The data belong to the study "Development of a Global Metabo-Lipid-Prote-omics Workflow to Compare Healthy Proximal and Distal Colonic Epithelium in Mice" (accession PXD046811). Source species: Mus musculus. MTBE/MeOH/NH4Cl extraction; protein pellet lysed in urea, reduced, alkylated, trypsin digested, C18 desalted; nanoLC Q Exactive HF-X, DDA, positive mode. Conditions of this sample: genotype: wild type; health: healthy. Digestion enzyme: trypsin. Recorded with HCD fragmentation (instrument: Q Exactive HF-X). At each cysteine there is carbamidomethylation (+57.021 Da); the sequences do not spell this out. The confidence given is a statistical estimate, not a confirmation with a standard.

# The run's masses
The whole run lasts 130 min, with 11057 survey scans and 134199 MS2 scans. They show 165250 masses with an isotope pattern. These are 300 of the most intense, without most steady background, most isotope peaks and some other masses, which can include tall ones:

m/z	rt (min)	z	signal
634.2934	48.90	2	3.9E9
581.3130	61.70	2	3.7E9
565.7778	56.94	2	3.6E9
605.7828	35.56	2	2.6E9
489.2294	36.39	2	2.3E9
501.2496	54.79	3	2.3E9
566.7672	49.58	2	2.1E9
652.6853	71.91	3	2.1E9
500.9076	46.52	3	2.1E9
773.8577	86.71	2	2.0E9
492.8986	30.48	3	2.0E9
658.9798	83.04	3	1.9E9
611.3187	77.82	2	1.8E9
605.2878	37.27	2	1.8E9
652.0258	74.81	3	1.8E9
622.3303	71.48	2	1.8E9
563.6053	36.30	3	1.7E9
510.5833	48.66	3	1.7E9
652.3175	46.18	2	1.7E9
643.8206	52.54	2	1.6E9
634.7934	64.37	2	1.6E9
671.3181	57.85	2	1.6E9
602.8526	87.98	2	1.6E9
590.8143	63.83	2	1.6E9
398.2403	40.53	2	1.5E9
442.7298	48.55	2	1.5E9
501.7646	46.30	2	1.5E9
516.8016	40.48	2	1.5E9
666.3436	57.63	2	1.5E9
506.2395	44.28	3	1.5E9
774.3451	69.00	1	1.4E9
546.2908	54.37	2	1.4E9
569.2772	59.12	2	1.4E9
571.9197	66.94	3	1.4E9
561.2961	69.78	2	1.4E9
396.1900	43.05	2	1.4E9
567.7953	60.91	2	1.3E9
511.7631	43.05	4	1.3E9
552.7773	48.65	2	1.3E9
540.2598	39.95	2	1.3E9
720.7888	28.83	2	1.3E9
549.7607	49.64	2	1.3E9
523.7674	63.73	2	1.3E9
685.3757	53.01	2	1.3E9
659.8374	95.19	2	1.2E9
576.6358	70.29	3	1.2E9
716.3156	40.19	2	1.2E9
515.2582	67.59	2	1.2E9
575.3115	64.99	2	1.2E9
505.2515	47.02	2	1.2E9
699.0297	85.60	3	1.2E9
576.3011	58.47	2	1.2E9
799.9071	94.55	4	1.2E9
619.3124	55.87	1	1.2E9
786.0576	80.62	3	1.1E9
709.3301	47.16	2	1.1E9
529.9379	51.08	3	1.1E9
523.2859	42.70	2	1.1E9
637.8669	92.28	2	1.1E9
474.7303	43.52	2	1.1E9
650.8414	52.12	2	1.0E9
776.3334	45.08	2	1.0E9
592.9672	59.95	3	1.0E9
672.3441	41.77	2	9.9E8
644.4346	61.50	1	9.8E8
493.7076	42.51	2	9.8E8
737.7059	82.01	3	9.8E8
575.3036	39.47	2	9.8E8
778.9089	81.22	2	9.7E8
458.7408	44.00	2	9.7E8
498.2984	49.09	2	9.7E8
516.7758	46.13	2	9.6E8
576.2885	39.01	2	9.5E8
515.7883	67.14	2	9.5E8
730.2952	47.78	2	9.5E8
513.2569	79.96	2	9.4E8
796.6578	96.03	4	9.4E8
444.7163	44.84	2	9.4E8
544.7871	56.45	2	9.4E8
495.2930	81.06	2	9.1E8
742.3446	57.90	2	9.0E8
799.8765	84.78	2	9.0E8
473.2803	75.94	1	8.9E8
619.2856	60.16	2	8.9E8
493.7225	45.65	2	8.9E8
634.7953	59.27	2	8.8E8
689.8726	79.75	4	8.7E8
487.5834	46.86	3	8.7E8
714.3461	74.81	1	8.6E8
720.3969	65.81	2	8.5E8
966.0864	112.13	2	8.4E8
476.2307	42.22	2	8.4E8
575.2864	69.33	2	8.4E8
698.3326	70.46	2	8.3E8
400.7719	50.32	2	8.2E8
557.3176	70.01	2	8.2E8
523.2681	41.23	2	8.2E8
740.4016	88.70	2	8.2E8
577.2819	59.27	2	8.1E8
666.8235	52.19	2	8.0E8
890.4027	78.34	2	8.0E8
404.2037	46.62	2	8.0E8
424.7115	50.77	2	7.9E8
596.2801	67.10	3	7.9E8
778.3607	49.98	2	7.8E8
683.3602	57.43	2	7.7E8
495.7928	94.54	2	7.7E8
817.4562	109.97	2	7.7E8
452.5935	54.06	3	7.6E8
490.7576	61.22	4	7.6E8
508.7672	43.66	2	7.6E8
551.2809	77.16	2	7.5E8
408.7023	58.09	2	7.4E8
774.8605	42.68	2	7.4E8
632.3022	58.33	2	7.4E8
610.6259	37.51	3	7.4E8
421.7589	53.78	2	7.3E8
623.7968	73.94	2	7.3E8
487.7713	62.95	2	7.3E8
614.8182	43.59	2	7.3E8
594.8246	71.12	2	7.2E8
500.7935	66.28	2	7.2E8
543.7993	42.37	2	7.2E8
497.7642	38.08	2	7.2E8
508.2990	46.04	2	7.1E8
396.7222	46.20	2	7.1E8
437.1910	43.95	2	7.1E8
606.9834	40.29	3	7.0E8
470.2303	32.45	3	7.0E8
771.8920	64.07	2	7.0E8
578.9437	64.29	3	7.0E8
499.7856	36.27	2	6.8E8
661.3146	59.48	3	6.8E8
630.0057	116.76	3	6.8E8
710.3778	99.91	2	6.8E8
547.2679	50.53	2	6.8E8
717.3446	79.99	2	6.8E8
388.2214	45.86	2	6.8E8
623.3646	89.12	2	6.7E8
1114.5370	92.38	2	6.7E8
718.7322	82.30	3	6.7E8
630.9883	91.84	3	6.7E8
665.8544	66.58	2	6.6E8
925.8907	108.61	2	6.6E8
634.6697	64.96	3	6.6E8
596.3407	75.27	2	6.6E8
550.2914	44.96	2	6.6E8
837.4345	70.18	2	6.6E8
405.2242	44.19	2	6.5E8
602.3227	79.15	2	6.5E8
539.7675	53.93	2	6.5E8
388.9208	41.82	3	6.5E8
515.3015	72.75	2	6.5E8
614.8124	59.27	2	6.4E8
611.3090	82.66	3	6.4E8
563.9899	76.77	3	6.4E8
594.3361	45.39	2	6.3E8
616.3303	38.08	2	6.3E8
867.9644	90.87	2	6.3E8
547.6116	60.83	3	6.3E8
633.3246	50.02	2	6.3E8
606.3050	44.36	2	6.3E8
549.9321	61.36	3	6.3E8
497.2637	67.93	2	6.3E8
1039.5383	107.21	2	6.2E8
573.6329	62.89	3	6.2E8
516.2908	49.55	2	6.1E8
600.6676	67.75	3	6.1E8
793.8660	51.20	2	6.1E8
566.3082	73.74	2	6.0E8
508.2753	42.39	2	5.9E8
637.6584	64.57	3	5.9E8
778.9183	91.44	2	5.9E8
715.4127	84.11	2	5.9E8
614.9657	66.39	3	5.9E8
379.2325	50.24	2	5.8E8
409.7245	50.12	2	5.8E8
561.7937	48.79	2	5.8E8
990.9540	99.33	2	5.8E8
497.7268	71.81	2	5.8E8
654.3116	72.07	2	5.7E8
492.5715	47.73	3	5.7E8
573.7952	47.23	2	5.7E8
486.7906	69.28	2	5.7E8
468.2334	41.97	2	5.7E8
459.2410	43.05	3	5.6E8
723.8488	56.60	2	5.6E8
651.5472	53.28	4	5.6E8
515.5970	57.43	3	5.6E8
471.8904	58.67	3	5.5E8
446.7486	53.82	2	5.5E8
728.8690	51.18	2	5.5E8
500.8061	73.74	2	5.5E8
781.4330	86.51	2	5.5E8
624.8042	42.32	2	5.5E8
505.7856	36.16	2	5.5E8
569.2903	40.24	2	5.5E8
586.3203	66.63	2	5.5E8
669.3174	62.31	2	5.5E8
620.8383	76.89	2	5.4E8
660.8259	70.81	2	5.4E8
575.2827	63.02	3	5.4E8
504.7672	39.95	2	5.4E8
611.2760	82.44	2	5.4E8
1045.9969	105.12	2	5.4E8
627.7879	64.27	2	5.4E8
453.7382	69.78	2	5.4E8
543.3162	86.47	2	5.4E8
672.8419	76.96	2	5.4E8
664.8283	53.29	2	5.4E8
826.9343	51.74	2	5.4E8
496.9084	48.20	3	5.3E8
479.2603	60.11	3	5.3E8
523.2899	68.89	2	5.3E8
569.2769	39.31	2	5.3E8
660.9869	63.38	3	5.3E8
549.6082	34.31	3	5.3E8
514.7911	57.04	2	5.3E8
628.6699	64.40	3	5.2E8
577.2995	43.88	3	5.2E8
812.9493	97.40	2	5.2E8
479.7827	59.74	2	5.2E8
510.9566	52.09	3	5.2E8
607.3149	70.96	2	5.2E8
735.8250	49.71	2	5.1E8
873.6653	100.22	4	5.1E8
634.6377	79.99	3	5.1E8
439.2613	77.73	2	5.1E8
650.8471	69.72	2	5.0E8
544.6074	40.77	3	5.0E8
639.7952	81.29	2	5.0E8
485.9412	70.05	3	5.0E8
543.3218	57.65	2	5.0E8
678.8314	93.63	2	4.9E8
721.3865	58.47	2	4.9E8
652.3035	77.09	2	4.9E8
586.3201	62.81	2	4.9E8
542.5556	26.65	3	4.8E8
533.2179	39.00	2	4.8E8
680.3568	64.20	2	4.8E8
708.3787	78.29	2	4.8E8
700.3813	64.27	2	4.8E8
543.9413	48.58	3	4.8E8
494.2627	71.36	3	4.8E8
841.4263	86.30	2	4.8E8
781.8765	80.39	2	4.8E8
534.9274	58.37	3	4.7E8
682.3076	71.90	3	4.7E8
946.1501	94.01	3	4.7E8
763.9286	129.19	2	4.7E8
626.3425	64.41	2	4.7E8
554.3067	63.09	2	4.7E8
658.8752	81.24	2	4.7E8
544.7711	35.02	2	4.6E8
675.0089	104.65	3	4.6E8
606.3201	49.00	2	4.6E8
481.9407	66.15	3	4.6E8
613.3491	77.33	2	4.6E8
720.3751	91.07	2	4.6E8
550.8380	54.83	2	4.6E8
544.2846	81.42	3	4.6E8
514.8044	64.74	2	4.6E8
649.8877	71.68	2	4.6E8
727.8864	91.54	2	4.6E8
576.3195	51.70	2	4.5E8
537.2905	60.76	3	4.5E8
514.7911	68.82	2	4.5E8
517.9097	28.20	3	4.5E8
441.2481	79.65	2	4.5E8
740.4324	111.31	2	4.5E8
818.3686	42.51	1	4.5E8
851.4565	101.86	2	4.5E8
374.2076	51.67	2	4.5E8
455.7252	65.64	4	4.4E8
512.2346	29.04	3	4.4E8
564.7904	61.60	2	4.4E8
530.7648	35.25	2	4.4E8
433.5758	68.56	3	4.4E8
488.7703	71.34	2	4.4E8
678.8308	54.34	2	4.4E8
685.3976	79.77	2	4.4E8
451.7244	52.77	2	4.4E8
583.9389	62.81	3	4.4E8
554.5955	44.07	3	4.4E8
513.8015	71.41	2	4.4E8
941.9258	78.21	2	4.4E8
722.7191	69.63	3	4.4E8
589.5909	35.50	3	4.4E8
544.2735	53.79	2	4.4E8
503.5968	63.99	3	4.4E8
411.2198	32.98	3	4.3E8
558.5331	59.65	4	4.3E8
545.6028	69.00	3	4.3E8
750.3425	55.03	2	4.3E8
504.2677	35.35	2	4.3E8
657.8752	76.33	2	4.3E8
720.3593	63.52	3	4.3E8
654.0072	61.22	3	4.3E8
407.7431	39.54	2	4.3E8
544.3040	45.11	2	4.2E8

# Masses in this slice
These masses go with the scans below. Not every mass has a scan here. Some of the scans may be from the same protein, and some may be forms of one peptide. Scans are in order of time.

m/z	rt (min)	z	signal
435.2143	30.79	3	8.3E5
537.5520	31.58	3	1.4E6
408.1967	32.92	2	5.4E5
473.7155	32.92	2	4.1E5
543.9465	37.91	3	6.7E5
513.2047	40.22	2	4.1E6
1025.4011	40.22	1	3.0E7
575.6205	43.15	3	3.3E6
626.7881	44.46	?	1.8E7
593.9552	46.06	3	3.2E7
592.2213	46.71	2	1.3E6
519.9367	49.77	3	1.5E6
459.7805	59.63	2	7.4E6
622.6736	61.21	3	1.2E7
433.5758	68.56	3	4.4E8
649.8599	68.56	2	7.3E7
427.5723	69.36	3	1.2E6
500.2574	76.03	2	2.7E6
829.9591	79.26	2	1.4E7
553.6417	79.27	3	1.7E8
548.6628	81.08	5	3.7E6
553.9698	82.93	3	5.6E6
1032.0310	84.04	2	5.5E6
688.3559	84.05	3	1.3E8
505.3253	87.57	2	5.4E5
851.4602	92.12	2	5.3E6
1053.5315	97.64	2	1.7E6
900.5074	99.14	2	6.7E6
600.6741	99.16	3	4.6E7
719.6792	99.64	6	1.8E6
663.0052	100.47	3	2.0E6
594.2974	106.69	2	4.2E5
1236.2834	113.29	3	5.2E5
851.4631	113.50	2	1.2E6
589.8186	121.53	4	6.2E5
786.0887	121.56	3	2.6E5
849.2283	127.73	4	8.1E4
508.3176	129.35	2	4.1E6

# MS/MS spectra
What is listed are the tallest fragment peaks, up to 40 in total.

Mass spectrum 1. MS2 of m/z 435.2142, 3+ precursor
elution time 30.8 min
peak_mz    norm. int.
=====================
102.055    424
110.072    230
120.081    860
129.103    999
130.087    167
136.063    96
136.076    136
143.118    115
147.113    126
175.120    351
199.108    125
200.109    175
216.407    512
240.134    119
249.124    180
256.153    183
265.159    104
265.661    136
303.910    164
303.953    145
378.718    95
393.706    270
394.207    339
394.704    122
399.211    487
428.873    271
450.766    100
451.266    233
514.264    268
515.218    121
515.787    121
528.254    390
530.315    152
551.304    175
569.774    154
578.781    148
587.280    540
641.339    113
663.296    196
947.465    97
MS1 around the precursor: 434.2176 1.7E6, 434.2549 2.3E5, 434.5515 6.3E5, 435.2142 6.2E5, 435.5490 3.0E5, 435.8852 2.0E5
Suggested sequence: FEKEELESHR 0.99
Protein: Sodium bicarbonate cotransporter 3 (Slc4a7, Q8BTY2)
Peak assignments: immonium E = 102.06, immonium H = 110.07, immonium F = 120.08, y1 = 175.12, y3 2+ = 200.11, a2 = 249.12, y3 = 399.21, y8 2+ = 514.26, y4 = 528.25, y9-H2O 2+ = 569.77, y9 2+ = 578.78, y5 = 641.34, b5 = 663.30

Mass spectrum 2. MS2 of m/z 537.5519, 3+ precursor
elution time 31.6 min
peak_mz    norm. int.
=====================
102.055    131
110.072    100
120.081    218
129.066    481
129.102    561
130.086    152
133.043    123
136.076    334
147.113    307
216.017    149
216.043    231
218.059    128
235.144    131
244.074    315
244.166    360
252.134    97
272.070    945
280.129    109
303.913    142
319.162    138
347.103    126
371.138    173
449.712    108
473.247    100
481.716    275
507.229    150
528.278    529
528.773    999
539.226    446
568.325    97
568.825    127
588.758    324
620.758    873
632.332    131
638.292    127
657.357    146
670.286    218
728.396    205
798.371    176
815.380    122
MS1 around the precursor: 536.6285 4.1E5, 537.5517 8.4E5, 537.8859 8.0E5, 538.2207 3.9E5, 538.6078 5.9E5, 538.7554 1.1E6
Suggested sequence: [Gln->pyro-Glu]-QCVYDM[Oxidation]CAHKGDK 0.99
Protein: Mucin-2 (Fcgbp, E9Q9C6)
Peak assignments: immonium H = 110.07, y1-H2O = 129.10, y1-NH3 = 130.09, immonium C(cam) = 133.04, immonium Y = 136.08, y1 = 147.11, a2 = 244.07, b2 = 272.07, y3 = 319.16, b3 = 371.14, y8-CH4SO 2+ = 449.71, y8 2+ = 481.72, y9-CH4SO 2+ = 507.23, y9 2+ = 539.23, y10-CH4SO 2+ = 588.76, y10 2+ = 620.76, y11-CH4SO 2+ = 638.29, y11 2+ = 670.29, y7 = 815.38

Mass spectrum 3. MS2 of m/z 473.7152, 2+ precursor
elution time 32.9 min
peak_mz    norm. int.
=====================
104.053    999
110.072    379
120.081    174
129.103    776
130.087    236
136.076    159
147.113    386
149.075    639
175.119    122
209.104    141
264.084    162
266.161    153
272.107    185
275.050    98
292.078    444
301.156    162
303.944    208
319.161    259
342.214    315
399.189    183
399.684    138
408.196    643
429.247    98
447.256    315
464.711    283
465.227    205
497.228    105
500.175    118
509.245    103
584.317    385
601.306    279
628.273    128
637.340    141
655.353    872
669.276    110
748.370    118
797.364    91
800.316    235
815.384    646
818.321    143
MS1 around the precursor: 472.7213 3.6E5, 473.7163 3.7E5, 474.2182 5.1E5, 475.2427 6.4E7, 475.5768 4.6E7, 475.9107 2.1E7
Against scan 2, this peptide measures about 664.22 Da lighter. The peaks in common include that scan's y1, y3 and y7.
Suggested sequence: MCAHKGDK 0.99
Protein: Mucin-2 (Fcgbp, E9Q9C6)
Peak assignments: immonium M = 104.05, immonium H = 110.07, y1-H2O = 129.10, y1-NH3 = 130.09, y1 = 147.11, int(AH) = 209.10, a2 = 264.08, int(HK) = 266.16, b2 = 292.08, y3 = 319.16, y7-H2O 2+ = 399.19, y7-NH3 2+ = 399.68, y7 2+ = 408.20, y4-H2O = 429.25, y4 = 447.26, p-H2O 2+ = 464.71, int(CAHK) = 497.23, b4 = 500.18, y5 = 584.32, b5 = 628.27, y6-H2O = 637.34, y6 = 655.35, b7 = 800.32, y7 = 815.38

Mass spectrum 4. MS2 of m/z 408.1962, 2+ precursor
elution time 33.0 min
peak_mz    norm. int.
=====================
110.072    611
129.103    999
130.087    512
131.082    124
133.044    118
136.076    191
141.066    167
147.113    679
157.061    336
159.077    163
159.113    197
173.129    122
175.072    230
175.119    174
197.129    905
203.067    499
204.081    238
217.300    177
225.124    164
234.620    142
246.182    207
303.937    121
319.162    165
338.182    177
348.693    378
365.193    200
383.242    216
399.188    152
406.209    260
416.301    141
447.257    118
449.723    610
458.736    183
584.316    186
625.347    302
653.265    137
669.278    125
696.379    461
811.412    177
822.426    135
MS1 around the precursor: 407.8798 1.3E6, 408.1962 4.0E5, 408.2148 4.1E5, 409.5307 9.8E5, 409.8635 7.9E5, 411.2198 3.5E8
Compared with scan 3, the neutral mass is about 131.04 Da lighter. Recurring here: that scan's y1, y3, y4 and y5. Moved by the same mass: scan 3's b7 to 669.28 (b6 here).
Suggested sequence: CAHKGDK 0.98
Protein: Mucin-2 (Fcgbp, E9Q9C6)
Peak assignments: immonium H = 110.07, y1-H2O = 129.10, y1-NH3 = 130.09, a1 = 133.04, y1 = 147.11, a2 = 204.08, y3 = 319.16, p-H2O 2+ = 399.19, y4 = 447.26, y5 = 584.32, b6 = 669.28

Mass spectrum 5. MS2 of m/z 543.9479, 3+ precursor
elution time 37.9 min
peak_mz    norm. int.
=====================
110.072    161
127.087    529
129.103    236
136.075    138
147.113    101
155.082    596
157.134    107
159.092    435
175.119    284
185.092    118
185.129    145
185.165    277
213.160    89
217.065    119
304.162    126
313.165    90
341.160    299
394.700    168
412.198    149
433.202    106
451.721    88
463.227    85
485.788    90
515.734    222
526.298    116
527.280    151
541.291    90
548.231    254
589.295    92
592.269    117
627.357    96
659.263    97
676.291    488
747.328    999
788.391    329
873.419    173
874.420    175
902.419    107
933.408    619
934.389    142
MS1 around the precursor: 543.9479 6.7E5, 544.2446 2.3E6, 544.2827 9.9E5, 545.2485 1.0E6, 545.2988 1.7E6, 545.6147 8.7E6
Suggested sequence: HHGQHVAESPYVLR 0.60
Protein: Protein O-glucosyltransferase 2 (Poglut2, Q9JHP7), if the peptide is right
Peak assignments: immonium H = 110.07, immonium Y = 136.08, y1 = 175.12

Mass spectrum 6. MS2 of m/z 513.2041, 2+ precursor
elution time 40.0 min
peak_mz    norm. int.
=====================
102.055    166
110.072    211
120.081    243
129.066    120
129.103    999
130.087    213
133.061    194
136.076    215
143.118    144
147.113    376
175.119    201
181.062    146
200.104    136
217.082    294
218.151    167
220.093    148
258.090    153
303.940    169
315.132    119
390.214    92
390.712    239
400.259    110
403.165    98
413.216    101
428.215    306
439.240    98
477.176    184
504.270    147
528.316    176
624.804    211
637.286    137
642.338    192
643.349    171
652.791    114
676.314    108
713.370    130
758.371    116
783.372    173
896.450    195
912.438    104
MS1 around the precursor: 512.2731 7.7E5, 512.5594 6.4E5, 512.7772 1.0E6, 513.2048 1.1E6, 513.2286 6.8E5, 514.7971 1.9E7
Suggested sequence: AQDFSPCSN 0.90
Protein: Mucin-2 (Fcgbp, E9Q9C6)
Peak assignments: immonium F = 120.08, y1 = 133.06, b2 = 200.10, y2 = 220.09, b3 = 315.13, y4 = 477.18

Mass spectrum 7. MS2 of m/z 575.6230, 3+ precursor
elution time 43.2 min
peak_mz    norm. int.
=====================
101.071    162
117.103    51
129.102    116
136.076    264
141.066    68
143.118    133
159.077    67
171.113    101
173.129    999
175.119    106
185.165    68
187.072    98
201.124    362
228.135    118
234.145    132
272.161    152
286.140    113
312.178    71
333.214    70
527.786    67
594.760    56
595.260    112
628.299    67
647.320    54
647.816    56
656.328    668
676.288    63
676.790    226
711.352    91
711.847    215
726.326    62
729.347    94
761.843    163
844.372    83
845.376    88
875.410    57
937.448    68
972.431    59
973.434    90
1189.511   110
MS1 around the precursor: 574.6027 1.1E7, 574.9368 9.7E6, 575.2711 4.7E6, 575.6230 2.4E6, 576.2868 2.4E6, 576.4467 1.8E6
Suggested sequence: ADVQPCHNNDKIVSK 0.80
Protein: Mucin-2 (Fcgbp, E9Q9C6), if the peptide is right
Peak assignments: immonium Q = 101.07, y1-H2O = 129.10, a2 = 159.08, b2 = 187.07, y2 = 234.15, b3 = 286.14, y3 = 333.21, y9 2+ = 527.79, y11-H2O 2+ = 647.32, y11-NH3 2+ = 647.82, y11 2+ = 656.33, y12-H2O 2+ = 711.35, y12-NH3 2+ = 711.85

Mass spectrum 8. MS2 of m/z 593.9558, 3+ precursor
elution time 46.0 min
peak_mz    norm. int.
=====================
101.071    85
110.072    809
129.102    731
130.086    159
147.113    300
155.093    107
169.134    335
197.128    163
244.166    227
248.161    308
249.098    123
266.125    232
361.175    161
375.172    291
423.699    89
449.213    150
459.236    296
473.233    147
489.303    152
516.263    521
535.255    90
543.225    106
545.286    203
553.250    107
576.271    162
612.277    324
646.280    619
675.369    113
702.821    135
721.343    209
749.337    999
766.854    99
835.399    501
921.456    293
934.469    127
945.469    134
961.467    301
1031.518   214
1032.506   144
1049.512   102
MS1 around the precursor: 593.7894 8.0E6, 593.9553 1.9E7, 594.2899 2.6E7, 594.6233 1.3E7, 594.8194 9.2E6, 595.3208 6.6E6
Suggested sequence: RYEYHPVCADLQTK 0.99
Protein: MICOS complex subunit Mic19 (Chchd3, Q9CRB9)
Peak assignments: immonium Q = 101.07, immonium H = 110.07, y1-H2O = 129.10, y1-NH3 = 130.09, y1 = 147.11, int(PV-CO) = 169.13, int(PV) = 197.13, y2 = 248.16, b5 2+ = 375.17, b6 2+ = 423.70, b3 = 449.21, b7 2+ = 473.23, y4 = 489.30, y9 2+ = 516.26, int(PVCAD) = 543.23, b8 2+ = 553.25, b4 = 612.28, b10 2+ = 646.28, y6 = 675.37, b11 2+ = 702.82, a5 = 721.34, b5 = 749.34, b12 2+ = 766.85, y7 = 835.40, y8 = 934.47, y9 = 1031.52

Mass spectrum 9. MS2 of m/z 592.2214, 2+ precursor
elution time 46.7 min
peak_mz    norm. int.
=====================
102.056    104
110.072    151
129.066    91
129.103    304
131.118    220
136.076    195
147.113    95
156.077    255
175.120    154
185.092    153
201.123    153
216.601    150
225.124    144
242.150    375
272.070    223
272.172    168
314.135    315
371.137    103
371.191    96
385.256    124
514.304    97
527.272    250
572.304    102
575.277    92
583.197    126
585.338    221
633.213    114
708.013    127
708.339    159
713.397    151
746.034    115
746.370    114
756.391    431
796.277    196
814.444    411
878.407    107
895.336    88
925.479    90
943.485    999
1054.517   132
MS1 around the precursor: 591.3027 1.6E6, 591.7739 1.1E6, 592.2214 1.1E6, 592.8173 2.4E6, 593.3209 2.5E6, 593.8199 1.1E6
Suggested sequence: QCVYDMCAH 0.99
Protein: Mucin-2 (Fcgbp, E9Q9C6)
Peak assignments: immonium H = 110.07, immonium Y = 136.08, y1 = 156.08, b2-NH3 = 272.07, b3-NH3 = 371.14, y5 = 633.21, y6 = 796.28, y7 = 895.34

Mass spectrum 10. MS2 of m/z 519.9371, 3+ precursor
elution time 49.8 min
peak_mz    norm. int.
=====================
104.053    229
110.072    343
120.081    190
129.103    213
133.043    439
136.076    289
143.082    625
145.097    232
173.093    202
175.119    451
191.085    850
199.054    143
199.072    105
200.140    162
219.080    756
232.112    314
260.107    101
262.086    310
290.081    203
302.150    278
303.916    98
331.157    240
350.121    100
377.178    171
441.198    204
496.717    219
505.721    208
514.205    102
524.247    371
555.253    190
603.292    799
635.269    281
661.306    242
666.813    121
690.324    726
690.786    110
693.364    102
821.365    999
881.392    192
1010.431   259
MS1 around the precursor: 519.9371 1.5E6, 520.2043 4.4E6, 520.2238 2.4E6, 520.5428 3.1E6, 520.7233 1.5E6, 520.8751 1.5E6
Suggested sequence: no peptide assigned

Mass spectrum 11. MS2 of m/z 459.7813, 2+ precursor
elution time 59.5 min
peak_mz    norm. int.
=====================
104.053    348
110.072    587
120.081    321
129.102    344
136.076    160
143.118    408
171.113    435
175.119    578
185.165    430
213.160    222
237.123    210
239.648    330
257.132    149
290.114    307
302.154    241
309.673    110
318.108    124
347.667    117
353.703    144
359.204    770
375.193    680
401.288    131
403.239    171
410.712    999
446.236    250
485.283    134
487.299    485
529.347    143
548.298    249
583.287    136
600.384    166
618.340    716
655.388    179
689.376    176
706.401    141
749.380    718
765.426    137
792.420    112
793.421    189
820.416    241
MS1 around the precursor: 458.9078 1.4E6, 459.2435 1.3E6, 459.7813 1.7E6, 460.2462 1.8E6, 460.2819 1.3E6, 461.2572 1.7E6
Suggested sequence: IVLDFRR 0.90
Protein: Galectin-3 (Lgals3, P16110)
Peak assignments: immonium F = 120.08, y1 = 175.12, a2 = 185.17, b2 = 213.16, y5 2+ = 353.70, y6 2+ = 403.24, y5-NH3 = 689.38, y5 = 706.40
Another precursor seems to contribute: RPFFPFHSPSR, charge 3, m/z 458.91; its peaks: y3 = 359.20, y4 = 446.24, b4 = 548.30, b6 = 792.42

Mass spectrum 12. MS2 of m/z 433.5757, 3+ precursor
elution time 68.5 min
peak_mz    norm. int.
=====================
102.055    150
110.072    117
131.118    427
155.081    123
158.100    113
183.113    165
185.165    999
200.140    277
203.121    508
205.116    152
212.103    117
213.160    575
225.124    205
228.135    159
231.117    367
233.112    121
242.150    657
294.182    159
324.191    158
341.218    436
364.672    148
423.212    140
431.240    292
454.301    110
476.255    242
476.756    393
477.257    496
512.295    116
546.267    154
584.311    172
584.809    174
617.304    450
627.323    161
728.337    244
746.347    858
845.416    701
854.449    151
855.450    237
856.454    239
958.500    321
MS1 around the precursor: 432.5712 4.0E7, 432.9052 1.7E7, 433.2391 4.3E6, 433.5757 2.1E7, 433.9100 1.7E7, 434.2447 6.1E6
Suggested sequence: IQVLVEADHFK 0.99
Protein: Galectin-3 (Lgals3, P16110)
Peak assignments: immonium E = 102.06, immonium H = 110.07, int(VL-CO) = 185.17, int(QV-CO) = 200.14, int(VL) = 213.16, b2-NH3 = 225.12, int(QV) = 228.14, b2 = 242.15, y2 = 294.18, b3-NH3 = 324.19, b3 = 341.22, y6-H2O 2+ = 364.67, y7 2+ = 423.21, y3 = 431.24, b4 = 454.30, y4 = 546.27, y10-H2O 2+ = 584.31, y10-NH3 2+ = 584.81, y5 = 617.30, y6-H2O = 728.34, y6 = 746.35, y7 = 845.42, y8 = 958.50

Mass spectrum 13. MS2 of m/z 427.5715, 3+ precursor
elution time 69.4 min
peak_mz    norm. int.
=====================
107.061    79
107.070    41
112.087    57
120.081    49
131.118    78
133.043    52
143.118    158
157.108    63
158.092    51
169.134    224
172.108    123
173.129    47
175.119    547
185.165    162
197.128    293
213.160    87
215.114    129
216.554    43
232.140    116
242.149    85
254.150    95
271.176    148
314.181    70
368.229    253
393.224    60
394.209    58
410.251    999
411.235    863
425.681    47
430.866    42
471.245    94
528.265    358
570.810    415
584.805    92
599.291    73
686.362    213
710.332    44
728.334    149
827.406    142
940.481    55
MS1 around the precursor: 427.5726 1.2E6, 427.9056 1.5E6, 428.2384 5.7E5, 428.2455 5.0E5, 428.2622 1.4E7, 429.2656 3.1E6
Suggested sequence: IQVLVEAD[Dehydrated]HFK 0.25
Protein: Galectin-3 (Lgals3, P16110), if the peptide is right
Peak assignments: immonium F = 120.08, b2 = 242.15, y4 = 528.27, y5 = 599.29, y6-H2O = 710.33, y6 = 728.33, y7 = 827.41, y8 = 940.48

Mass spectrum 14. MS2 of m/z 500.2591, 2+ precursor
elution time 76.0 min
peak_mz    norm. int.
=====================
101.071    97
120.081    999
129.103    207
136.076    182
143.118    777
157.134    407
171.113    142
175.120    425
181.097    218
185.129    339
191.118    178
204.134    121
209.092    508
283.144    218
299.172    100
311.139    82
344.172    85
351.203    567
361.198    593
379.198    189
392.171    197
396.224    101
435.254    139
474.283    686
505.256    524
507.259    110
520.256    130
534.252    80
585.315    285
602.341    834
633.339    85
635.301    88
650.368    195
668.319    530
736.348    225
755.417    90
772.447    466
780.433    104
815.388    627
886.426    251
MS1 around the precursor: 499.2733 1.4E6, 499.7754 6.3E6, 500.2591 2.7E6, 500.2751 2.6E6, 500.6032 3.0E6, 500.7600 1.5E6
Suggested sequence: LAFYLCGR 0.99
Protein: ARF GTPase-activating protein GIT2 (Git2, Q9JLQ2) (or a close relative)
Peak assignments: immonium F = 120.08, immonium Y = 136.08, a2 = 157.13, y1 = 175.12, b2 = 185.13, y3 = 392.17, y4 = 505.26, y5 = 668.32, y6 = 815.39, y7 = 886.43

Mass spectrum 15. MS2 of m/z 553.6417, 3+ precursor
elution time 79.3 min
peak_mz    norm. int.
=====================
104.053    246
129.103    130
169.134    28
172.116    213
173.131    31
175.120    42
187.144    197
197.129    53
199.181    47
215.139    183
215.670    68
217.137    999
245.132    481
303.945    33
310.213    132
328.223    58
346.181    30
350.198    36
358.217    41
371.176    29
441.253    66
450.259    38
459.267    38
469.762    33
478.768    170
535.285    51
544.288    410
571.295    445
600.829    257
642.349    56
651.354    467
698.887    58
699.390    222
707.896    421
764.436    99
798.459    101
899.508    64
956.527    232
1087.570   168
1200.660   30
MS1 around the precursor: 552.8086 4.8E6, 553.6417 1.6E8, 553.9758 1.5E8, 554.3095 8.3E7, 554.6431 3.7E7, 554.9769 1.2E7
Suggested sequence: MLITIMGTVKPNANR 0.99
Protein: Galectin-3 (Lgals3, P16110)
Peak assignments: immonium M = 104.05, y1 = 175.12, int(IT-CO) = 187.14, int(IT-H2O) = 197.13, int(IT) = 215.14, a2 = 217.14, b2 = 245.13, int(LIT-H2O) = 310.21, int(LIT) = 328.22, int(TIM) = 346.18, y6 2+ = 350.20, b3 = 358.22, b4-H2O = 441.25, y8 2+ = 450.26, b4 = 459.27, y9-H2O 2+ = 469.76, y9 2+ = 478.77, y10-H2O 2+ = 535.29, y10 2+ = 544.29, y5 = 571.30, y11 2+ = 600.83, y12-H2O 2+ = 642.35, y12 2+ = 651.35, y13-H2O 2+ = 698.89, y6 = 699.39, y13 2+ = 707.90, y14 2+ = 764.44, y7 = 798.46, y8 = 899.51, y9 = 956.53, y10 = 1087.57, y11 = 1200.66

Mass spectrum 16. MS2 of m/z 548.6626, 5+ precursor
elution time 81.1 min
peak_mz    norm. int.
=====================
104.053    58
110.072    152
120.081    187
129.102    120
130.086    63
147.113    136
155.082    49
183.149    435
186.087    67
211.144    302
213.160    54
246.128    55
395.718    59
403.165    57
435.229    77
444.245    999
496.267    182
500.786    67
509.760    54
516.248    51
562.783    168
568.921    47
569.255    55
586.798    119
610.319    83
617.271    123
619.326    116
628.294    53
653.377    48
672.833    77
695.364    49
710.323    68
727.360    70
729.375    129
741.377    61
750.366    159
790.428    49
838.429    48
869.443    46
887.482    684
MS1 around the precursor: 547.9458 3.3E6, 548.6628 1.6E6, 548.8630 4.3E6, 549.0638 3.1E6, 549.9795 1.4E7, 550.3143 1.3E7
Suggested sequence: QTAHFLLHSPGMSVCWHPEETFK 0.60
Protein: Nucleoporin Nup37 (Nup37, Q9CWU9), if the peptide is right
Peak assignments: immonium M = 104.05, immonium H = 110.07, immonium F = 120.08, y1-H2O = 129.10, y1-NH3 = 130.09, y1 = 147.11, b9-NH3 2+ = 509.76, y14 3+ = 568.92, y14 3+ isotope = 569.26, b11-NH3 2+ = 586.80, y9 2+ = 617.27, y11 2+ = 710.32, y6 = 750.37

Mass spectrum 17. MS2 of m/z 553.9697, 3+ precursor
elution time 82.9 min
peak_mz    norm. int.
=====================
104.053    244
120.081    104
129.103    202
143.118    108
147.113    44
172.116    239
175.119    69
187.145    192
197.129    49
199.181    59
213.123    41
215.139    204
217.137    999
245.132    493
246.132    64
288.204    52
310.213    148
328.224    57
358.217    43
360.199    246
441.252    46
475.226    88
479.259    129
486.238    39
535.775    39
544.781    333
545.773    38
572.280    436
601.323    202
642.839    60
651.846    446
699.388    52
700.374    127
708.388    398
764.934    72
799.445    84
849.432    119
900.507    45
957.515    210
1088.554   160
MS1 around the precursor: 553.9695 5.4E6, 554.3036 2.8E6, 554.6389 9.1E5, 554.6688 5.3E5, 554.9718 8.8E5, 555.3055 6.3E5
Against scan 15, this peptide measures about 0.98 Da heavier. The peaks in common include that scan's b2, b3 and y1. Moved by the same mass, divided by the ion's charge: scan 15's y5 to 572.28, y6 to 700.37, y7 to 799.45, y9 to 957.52, y9 2+ to 479.26.
Suggested sequence: MLITIMGTVKPN[Deamidated]ANR 0.95
Protein: Galectin-3 (Lgals3, P16110)
Peak assignments: immonium M = 104.05, y1 = 175.12, int(IT-CO) = 187.15, int(IT-H2O) = 197.13, int(IT) = 215.14, a2 = 217.14, b2 = 245.13, int(LIT-H2O) = 310.21, int(LIT) = 328.22, b3 = 358.22, y3 = 360.20, b4-H2O = 441.25, y4 = 475.23, y9 2+ = 479.26, y10-H2O 2+ = 535.78, y10 2+ = 544.78, y5 = 572.28, y11 2+ = 601.32, y12-H2O 2+ = 642.84, y12 2+ = 651.85, y13-H2O 2+ = 699.39, y6 = 700.37, y13 2+ = 708.39, y14 2+ = 764.93, y7 = 799.45, y9 = 957.52, y10 = 1088.55

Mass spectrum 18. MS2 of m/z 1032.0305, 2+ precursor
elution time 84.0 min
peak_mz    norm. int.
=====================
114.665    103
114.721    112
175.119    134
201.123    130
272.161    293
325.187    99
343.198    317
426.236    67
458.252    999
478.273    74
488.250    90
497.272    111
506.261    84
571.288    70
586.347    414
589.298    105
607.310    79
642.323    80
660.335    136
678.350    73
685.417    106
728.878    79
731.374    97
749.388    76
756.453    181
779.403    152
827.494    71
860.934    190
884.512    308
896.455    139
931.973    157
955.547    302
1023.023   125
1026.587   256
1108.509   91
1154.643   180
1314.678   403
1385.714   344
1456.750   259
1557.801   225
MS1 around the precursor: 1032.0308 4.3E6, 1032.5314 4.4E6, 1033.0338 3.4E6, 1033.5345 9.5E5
Suggested sequence: SLAAYTAACQAAGAAVKPWR 0.99
Protein: Mucin-2 (Fcgbp, E9Q9C6)
Peak assignments: y1 = 175.12, b2 = 201.12, b3 = 272.16, b4-H2O = 325.19, b4 = 343.20, y3 = 458.25, b5-H2O = 488.25, b5 = 506.26, y4 = 586.35, b6-H2O = 589.30, b6 = 607.31, b7-H2O = 660.34, b7 = 678.35, y5 = 685.42, y14 2+ = 728.88, b8-H2O = 731.37, b8 = 749.39, y6 = 756.45, y15 2+ = 779.40, y7 = 827.49, y16 2+ = 860.93, y8 = 884.51, y17 2+ = 896.46, y18 2+ = 931.97, y9 = 955.55, p-H2O 2+ = 1023.02, y10 = 1026.59, b11 = 1108.51, y11 = 1154.64, y12 = 1314.68, y13 = 1385.71, y14 = 1456.75, y15 = 1557.80

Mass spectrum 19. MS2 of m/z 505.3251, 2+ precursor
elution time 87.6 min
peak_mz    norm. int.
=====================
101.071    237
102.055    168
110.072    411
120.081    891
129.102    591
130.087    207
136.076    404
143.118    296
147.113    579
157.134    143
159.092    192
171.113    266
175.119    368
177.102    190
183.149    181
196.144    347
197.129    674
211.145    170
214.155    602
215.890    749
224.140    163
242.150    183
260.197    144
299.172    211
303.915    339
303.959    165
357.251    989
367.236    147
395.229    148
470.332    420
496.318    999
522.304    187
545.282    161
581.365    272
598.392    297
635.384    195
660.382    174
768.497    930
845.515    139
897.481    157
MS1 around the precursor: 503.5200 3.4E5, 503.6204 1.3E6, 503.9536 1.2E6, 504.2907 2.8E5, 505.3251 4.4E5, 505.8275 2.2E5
Suggested sequence: QLGLQLPLK 0.99
Protein: Hepatocyte growth factor receptor (Met, P16056)
Peak assignments: a1 = 101.07, y1-H2O = 129.10, y1-NH3 = 130.09, int(LG-CO) = 143.12, y1 = 147.11, int(LG) = 171.11, int(LP-CO) = 183.15, int(LP) = 211.15, a2 = 214.16, b2-H2O = 224.14, b2 = 242.15, y2 = 260.20, b3 = 299.17, y3 = 357.25, b4-NH3 = 395.23, y4 = 470.33, p-H2O 2+ = 496.32, b5-H2O = 522.30, y5-NH3 = 581.37, y5 = 598.39, b6-H2O = 635.38, y7 = 768.50, b8-H2O = 845.52

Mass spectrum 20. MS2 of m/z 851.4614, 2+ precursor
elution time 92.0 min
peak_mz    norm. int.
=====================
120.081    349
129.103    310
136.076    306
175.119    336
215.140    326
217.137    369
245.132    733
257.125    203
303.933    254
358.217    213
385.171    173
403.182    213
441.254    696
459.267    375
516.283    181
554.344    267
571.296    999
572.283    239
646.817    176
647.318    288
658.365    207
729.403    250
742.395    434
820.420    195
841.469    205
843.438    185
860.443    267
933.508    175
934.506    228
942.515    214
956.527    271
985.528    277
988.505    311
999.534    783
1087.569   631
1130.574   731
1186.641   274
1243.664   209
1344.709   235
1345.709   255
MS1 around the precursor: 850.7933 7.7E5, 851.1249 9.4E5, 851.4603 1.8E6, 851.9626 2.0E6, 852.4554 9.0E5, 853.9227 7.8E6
Compared with scan 15, this peptide measures about 43.00 Da heavier. Recurring here: that scan's b2, b3, b4, y1 and y5. Moved by the same mass: that scan's y6 to 742.40, y7 to 841.47, y8 to 942.52, y9 to 999.53, y10 to 1130.57.
Suggested sequence: MLITIMGTVK[Carbamyl]PNANR 0.90
Protein: Galectin-3 (Lgals3, P16110)
Peak assignments: y1 = 175.12, int(IT) = 215.14, a2 = 217.14, b2 = 245.13, b3 = 358.22, b4-H2O = 441.25, b4 = 459.27, b5-H2O = 554.34, y5 = 571.30, y13 2+ = 729.40, y6 = 742.40, y7 = 841.47, y8 = 942.52, y9 = 999.53, y10 = 1130.57, y11 = 1243.66, y12 = 1344.71, y12 isotope = 1345.71

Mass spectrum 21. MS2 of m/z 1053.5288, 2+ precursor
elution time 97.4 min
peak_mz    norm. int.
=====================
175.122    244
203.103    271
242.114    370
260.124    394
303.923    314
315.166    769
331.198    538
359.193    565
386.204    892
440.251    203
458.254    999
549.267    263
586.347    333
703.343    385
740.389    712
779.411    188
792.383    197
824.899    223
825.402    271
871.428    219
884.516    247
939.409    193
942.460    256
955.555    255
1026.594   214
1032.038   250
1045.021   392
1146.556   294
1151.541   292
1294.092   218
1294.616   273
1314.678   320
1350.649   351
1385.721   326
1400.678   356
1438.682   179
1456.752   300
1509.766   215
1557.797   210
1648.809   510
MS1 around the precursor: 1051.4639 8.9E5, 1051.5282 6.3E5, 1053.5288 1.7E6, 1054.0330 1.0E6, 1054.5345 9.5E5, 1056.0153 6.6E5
Compared with scan 18, this peptide measures about 43.00 Da heavier. Recurring here: scan 18's y8, y9, y10, y12, y13, y14, y15 and y15 2+. Shifted by that mass: that scan's b3 to 315.17, b4 to 386.20, b5 to 549.27, b8 to 792.38.
Suggested sequence: [Carbamyl]-SLAAYTAACQAAGAAVKPWR 0.85
Protein: Mucin-2 (Fcgbp, E9Q9C6)
Peak assignments: y1 = 175.12, b3 = 315.17, b4 = 386.20, y3 = 458.25, b5 = 549.27, y4 = 586.35, b7-H2O = 703.34, y15 2+ = 779.41, b8 = 792.38, b17 2+ = 824.90, b17 2+ isotope = 825.40, y8 = 884.52, y9 = 955.56, y10 = 1026.59, p-NH3 2+ = 1045.02, y12 = 1314.68, y13 = 1385.72, y14 = 1456.75, y15 = 1557.80, b17 = 1648.81

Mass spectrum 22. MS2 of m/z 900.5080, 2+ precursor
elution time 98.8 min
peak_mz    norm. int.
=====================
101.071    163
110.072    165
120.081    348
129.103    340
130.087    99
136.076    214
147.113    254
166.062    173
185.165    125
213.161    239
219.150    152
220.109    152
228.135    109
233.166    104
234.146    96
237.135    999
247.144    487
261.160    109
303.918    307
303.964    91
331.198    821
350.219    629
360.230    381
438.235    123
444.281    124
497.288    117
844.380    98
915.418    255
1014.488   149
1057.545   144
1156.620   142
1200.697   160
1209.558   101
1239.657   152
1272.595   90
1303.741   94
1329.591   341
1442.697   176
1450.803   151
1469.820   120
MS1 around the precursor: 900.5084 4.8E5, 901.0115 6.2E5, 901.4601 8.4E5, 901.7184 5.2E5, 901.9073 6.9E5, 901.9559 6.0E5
Suggested sequence: VHIFFQDGLVTVIPSK 0.99
Protein: Mucin-2 (Fcgbp, E9Q9C6)
Peak assignments: immonium Q = 101.07, immonium H = 110.07, immonium F = 120.08, y1-H2O = 129.10, y1-NH3 = 130.09, y1 = 147.11, int(LV-CO) = 185.17, int(LV) = 213.16, int(IF-CO) = 233.17, y2 = 234.15, b2 = 237.14, int(IF) = 261.16, y3 = 331.20, b3 = 350.22, y4 = 444.28, b4 = 497.29, b9 = 1057.55, b10 = 1156.62, b11-H2O = 1239.66, y12 = 1303.74, y13 = 1450.80, b13 = 1469.82

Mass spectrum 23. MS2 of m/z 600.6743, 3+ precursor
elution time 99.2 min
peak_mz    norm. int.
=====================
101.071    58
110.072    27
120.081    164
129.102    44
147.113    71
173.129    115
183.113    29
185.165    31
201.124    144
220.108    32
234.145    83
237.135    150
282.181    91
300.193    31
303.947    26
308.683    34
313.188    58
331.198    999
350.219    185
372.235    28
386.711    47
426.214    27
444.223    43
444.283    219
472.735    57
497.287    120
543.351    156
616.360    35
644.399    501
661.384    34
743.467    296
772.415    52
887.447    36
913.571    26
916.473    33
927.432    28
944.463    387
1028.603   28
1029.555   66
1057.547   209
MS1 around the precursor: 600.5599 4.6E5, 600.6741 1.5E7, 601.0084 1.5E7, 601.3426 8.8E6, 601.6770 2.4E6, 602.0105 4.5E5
The same neutral mass as scan 22, in a different charge state and at about the same time. Recurring here: that scan's b2, b3, b4, b9, y1, y2, y3 and y4.
Suggested sequence: VHIFFQDGLVTVIPSK 0.99
Protein: Mucin-2 (Fcgbp, E9Q9C6)
Peak assignments: immonium Q = 101.07, immonium H = 110.07, immonium F = 120.08, y1-H2O = 129.10, y1 = 147.11, int(VT-CO) = 173.13, int(VT-H2O) = 183.11, int(VT) = 201.12, y2 = 234.15, b2 = 237.14, int(VTV-H2O) = 282.18, int(VTV) = 300.19, y3-H2O = 313.19, y3 = 331.20, b3 = 350.22, y7 2+ = 372.24, b6 2+ = 386.71, b7 2+ = 444.22, y4 = 444.28, b8 2+ = 472.74, b4 = 497.29, y5 = 543.35, y6 = 644.40, y7 = 743.47, b6 = 772.42, b7 = 887.45, y9 = 913.57, a8 = 916.47, b8-NH3 = 927.43, b8 = 944.46, y10 = 1028.60, a9 = 1029.56, b9 = 1057.55

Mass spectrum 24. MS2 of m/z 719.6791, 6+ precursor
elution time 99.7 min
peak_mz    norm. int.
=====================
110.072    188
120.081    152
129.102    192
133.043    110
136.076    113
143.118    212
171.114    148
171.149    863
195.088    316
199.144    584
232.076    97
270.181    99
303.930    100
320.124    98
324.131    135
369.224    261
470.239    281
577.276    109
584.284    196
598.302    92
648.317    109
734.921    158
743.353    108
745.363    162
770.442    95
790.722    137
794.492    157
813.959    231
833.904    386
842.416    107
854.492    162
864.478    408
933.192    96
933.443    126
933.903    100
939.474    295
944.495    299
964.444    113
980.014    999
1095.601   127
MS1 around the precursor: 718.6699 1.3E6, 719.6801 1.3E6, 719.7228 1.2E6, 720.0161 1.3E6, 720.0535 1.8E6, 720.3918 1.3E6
Suggested sequence: GHEFIPTLYHFPTNCEACMKPLWHMFKPPPALECR via the M+1 peak 0.85
Protein: Rho-associated protein kinase 2 (Rock2, P70336)
Peak assignments: immonium H = 110.07, immonium F = 120.08, immonium C(cam) = 133.04, immonium Y = 136.08, b2 = 195.09, b3 = 324.13, y8 2+ = 470.24, y4 = 577.28, b5 = 584.28, b10 2+ = 598.30, y5 = 648.32, y6 = 745.36, y7 = 842.42, y8 = 939.47

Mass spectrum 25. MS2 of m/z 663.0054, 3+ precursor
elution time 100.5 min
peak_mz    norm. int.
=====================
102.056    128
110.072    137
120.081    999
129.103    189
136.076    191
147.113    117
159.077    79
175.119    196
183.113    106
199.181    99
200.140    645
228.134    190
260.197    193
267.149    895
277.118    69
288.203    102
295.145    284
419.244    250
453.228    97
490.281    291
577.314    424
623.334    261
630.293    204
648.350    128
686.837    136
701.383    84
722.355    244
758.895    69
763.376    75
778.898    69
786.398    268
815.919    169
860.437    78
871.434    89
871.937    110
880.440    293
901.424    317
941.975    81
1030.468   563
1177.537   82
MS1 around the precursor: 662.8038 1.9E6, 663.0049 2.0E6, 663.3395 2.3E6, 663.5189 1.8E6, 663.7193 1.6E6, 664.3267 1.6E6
Suggested sequence: NLENDVNSLKDQLEDLK 0.90
Protein: Rho-associated protein kinase 2 (Rock2, P70336)
Peak assignments: immonium E = 102.06, y1-H2O = 129.10, y1 = 147.11, a2 = 200.14, b2 = 228.13, y2 = 260.20, y12 2+ = 701.38, y13 2+ = 758.90, y14 2+ = 815.92, y7 = 860.44, y15-H2O 2+ = 871.43, y15-H2O 2+ isotope = 871.94, y15 2+ = 880.44

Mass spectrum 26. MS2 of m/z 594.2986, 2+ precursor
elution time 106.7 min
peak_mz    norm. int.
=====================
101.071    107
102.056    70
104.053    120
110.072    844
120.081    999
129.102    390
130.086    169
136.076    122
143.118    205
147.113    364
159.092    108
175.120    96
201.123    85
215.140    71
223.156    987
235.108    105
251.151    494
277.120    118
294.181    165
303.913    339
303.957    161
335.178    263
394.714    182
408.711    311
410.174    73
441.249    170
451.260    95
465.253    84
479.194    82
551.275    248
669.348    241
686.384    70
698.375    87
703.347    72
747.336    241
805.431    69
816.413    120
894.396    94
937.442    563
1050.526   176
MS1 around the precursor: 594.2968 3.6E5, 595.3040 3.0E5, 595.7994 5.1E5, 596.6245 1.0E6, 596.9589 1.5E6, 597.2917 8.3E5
Suggested sequence: HISFFDFFK 0.99
Protein: Protein O-glucosyltransferase 2 (Poglut2, Q9JHP7)
Peak assignments: immonium H = 110.07, immonium F = 120.08, y1-H2O = 129.10, y1-NH3 = 130.09, y1 = 147.11, int(IS) = 201.12, a2 = 223.16, int(SF) = 235.11, b2 = 251.15, y2 = 294.18, int(FFD) = 410.17, y3 = 441.25, y5 = 703.35, b6 = 747.34, y7 = 937.44, y8 = 1050.53

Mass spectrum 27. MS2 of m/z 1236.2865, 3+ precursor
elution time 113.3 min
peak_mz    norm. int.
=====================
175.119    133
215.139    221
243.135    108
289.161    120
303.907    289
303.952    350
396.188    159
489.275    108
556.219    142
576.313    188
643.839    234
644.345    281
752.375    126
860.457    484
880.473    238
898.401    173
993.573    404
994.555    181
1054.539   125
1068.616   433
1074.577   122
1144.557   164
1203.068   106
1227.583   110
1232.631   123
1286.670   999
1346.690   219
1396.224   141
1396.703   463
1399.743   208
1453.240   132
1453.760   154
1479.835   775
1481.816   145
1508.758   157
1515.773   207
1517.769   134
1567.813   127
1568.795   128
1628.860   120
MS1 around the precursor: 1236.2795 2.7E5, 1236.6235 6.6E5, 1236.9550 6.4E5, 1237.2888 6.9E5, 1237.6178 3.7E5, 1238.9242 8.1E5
Suggested sequence: EIGNCTQITNLDLQHNDLLDLPDTIGNLSSLNR 0.90
Protein: Leucine-rich repeat protein SHOC-2 (Shoc2, O88520)
Peak assignments: y1 = 175.12, a2 = 215.14, b2 = 243.14, y2 = 289.16, b4-H2O = 396.19, y4 = 489.28, b5-H2O = 556.22, y5 = 576.31, y12 2+ = 643.84, y12 2+ isotope = 644.35, y8 = 860.46, b8-H2O = 898.40, y10 = 1074.58, b11-NH3 = 1227.58, y12 = 1286.67, y25 2+ = 1396.22, y13 = 1399.74

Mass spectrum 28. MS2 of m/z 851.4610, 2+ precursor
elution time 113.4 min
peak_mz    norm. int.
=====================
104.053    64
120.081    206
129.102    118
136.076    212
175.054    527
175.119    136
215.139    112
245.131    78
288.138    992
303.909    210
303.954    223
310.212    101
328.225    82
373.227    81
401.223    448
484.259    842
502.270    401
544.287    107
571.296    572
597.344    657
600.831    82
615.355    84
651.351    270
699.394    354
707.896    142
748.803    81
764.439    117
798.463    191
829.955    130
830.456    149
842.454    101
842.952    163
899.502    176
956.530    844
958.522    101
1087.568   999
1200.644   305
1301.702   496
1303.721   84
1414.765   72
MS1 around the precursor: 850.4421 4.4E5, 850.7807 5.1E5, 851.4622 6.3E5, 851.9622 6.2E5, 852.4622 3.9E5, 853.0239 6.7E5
Relative to scan 15, the neutral mass is about 43.00 Da heavier. Recurring here: scan 15's y9, y10, y10 2+, y11, y11 2+, y12 2+, y13 2+ and y14 2+. Shifted by that mass: scan 15's b2 to 288.14, b3 to 401.22, b4 to 502.27.
Suggested sequence: [Carbamyl]-MLITIMGTVKPNANR 0.90
Protein: Galectin-3 (Lgals3, P16110)
Peak assignments: immonium M = 104.05, b1 = 175.05, y1 = 175.12, int(IT) = 215.14, int(IM) = 245.13, b2 = 288.14, int(LIT-H2O) = 310.21, int(LIT) = 328.23, a3 = 373.23, b3 = 401.22, b4-H2O = 484.26, b4 = 502.27, y10 2+ = 544.29, y5 = 571.30, b5-H2O = 597.34, y11 2+ = 600.83, b5 = 615.36, y12 2+ = 651.35, y6 = 699.39, y13 2+ = 707.90, y14 2+ = 764.44, y7 = 798.46, p-H2O 2+ = 842.45, p-NH3 2+ = 842.95, y8 = 899.50, y9 = 956.53, y10 = 1087.57, y11 = 1200.64, y12 = 1301.70

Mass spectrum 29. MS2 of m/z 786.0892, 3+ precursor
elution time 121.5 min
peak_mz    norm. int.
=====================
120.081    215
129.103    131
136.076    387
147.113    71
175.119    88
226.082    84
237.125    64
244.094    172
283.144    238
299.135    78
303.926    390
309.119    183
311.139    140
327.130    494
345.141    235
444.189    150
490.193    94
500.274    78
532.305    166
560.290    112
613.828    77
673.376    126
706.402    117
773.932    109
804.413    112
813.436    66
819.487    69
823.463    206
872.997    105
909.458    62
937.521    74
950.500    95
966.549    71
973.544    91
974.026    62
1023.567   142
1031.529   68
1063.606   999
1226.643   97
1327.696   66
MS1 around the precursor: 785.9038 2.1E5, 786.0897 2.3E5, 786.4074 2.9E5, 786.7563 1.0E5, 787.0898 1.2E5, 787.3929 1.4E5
Suggested sequence: FYTAEVVLALDAIHSMGLIHR 0.90
Protein: Rho-associated protein kinase 2 (Rock2, P70336)
Peak assignments: immonium F = 120.08, immonium Y = 136.08, y1 = 175.12, a2 = 283.14, b2 = 311.14, y9 2+ = 532.31, y14 2+ = 773.93, y7 = 813.44, y15 2+ = 823.46, y16 2+ = 873.00, y17 2+ = 937.52, y8 = 950.50, y19 2+ = 1023.57

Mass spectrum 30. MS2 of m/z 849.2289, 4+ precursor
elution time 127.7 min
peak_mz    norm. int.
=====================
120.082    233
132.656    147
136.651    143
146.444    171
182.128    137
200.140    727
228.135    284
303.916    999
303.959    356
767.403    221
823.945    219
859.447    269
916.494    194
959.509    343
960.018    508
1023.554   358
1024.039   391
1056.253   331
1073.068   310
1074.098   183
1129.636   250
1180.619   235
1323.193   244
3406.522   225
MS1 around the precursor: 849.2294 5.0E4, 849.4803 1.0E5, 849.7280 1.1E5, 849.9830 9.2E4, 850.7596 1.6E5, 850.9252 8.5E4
Suggested sequence: QVPALKIDGITIVQSLAIMEYLEETRPIPR 0.90
Protein: Maleylacetoacetate isomerase (Gstz1, Q9WVL0)
Peak assignments: a2 = 200.14, b2 = 228.14, y12 2+ = 767.40, y13 2+ = 823.95, y14 2+ = 859.45, y16 2+ = 959.51, y16 2+ isotope = 960.02, y17 2+ = 1023.55, y28 3+ = 1056.25, y18 2+ = 1073.07, y19 2+ = 1129.64

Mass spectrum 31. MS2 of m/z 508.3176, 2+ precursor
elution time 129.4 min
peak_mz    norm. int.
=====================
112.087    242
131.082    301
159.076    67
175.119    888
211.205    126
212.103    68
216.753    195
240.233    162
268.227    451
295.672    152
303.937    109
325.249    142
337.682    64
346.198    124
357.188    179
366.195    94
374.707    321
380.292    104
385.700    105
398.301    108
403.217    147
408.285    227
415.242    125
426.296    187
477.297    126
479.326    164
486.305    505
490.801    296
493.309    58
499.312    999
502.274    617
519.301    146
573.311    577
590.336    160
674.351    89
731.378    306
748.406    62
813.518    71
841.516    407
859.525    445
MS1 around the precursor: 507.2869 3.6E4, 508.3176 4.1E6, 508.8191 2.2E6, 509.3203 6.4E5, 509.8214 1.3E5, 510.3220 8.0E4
Suggested sequence: [Myristoyl]-GGTASTRR 0.90
Protein: MICOS complex subunit Mic19 (Chchd3, Q9CRB9)
Peak assignments: immonium R-NH3 = 112.09, int(GT-CO) = 131.08, int(GT) = 159.08, y1 = 175.12, a1 = 240.23, b1 = 268.23, y5 2+ = 295.67, b2 = 325.25, y6-NH3 2+ = 337.68, y6 2+ = 346.20, y7-NH3 2+ = 366.20, y7 2+ = 374.71, a3 = 398.30, b3-H2O = 408.29, y3-NH3 = 415.24, b3 = 426.30, b4-H2O = 479.33, p-H2O 2+ = 499.31, y4-NH3 = 502.27, y4 = 519.30, y5-NH3 = 573.31, y5 = 590.34, y7-NH3 = 731.38, y7 = 748.41, a7 = 813.52, b7 = 841.52

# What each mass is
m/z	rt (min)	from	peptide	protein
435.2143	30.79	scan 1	FEKEELESHR	Slc4a7
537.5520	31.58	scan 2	[Gln->pyro-Glu]-QCVYDM[Oxidation]CAHKGDK	Fcgbp
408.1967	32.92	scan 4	CAHKGDK	Fcgbp
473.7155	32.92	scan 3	MCAHKGDK	Fcgbp
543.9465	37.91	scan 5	HHGQHVAESPYVLR (uncertain)	Poglut2, if the peptide is right
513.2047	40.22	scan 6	AQDFSPCSN	Fcgbp
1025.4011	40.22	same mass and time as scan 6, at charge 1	AQDFSPCSN	Fcgbp
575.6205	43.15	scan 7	ADVQPCHNNDKIVSK (uncertain)	Fcgbp, if the peptide is right
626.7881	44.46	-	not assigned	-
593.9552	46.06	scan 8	RYEYHPVCADLQTK	Chchd3
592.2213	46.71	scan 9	QCVYDMCAH	Fcgbp
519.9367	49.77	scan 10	not assigned	-
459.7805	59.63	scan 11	IVLDFRR	Lgals3
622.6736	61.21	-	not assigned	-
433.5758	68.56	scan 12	IQVLVEADHFK	Lgals3
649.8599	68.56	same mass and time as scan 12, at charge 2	IQVLVEADHFK	Lgals3
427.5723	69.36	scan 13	IQVLVEAD[Dehydrated]HFK (only a guess)	Lgals3, if the peptide is right
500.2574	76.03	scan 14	LAFYLCGR	Git2 (or a close relative)
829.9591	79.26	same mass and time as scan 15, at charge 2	MLITIMGTVKPNANR	Lgals3
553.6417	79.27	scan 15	MLITIMGTVKPNANR	Lgals3
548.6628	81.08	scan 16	QTAHFLLHSPGMSVCWHPEETFK (uncertain)	Nup37, if the peptide is right
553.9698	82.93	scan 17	MLITIMGTVKPN[Deamidated]ANR	Lgals3
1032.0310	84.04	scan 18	SLAAYTAACQAAGAAVKPWR	Fcgbp
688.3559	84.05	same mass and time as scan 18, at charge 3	SLAAYTAACQAAGAAVKPWR	Fcgbp
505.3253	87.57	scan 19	QLGLQLPLK	Met
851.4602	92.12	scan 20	MLITIMGTVK[Carbamyl]PNANR	Lgals3
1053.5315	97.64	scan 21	[Carbamyl]-SLAAYTAACQAAGAAVKPWR	Fcgbp
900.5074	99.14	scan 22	VHIFFQDGLVTVIPSK	Fcgbp
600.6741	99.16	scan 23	VHIFFQDGLVTVIPSK	Fcgbp
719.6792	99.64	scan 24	GHEFIPTLYHFPTNCEACMKPLWHMFKPPPALECR via the M+1 peak	Rock2
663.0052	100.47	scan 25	NLENDVNSLKDQLEDLK	Rock2
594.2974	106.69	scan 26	HISFFDFFK	Poglut2
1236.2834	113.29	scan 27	EIGNCTQITNLDLQHNDLLDLPDTIGNLSSLNR	Shoc2
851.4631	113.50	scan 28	[Carbamyl]-MLITIMGTVKPNANR	Lgals3
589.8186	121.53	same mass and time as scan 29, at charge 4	FYTAEVVLALDAIHSMGLIHR	Rock2
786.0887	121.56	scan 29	FYTAEVVLALDAIHSMGLIHR	Rock2
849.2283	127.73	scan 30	QVPALKIDGITIVQSLAIMEYLEETRPIPR	Gstz1
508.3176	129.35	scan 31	[Myristoyl]-GGTASTRR	Chchd3

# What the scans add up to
- Scans 2, 3, 4, 6, 9, 18, 21, 22 and 23: 7 peptides of Mucin-2 (Fcgbp, E9Q9C6). These scans cover residues 2253-2265, 2271-2290, 2472-2487 and 2575-2583 of its 2583 residues. Scan 7 may belong here too.
- Scans 8 and 31: 2 peptides of MICOS complex subunit Mic19 (Chchd3, Q9CRB9). These scans cover residues 2-9 and 176-189 of its 227 residues.
- Scans 11, 12, 15, 17, 20 and 28: 3 peptides of Galectin-3 (Lgals3, P16110). These scans cover residues 144-165 and 214-224 of its 264 residues. Scan 13 may belong here too.
- Scans 24, 25 and 29: 3 peptides of Rho-associated protein kinase 2 (Rock2, P70336). These scans cover residues 193-213, 528-544 and 1260-1294 of its 1388 residues.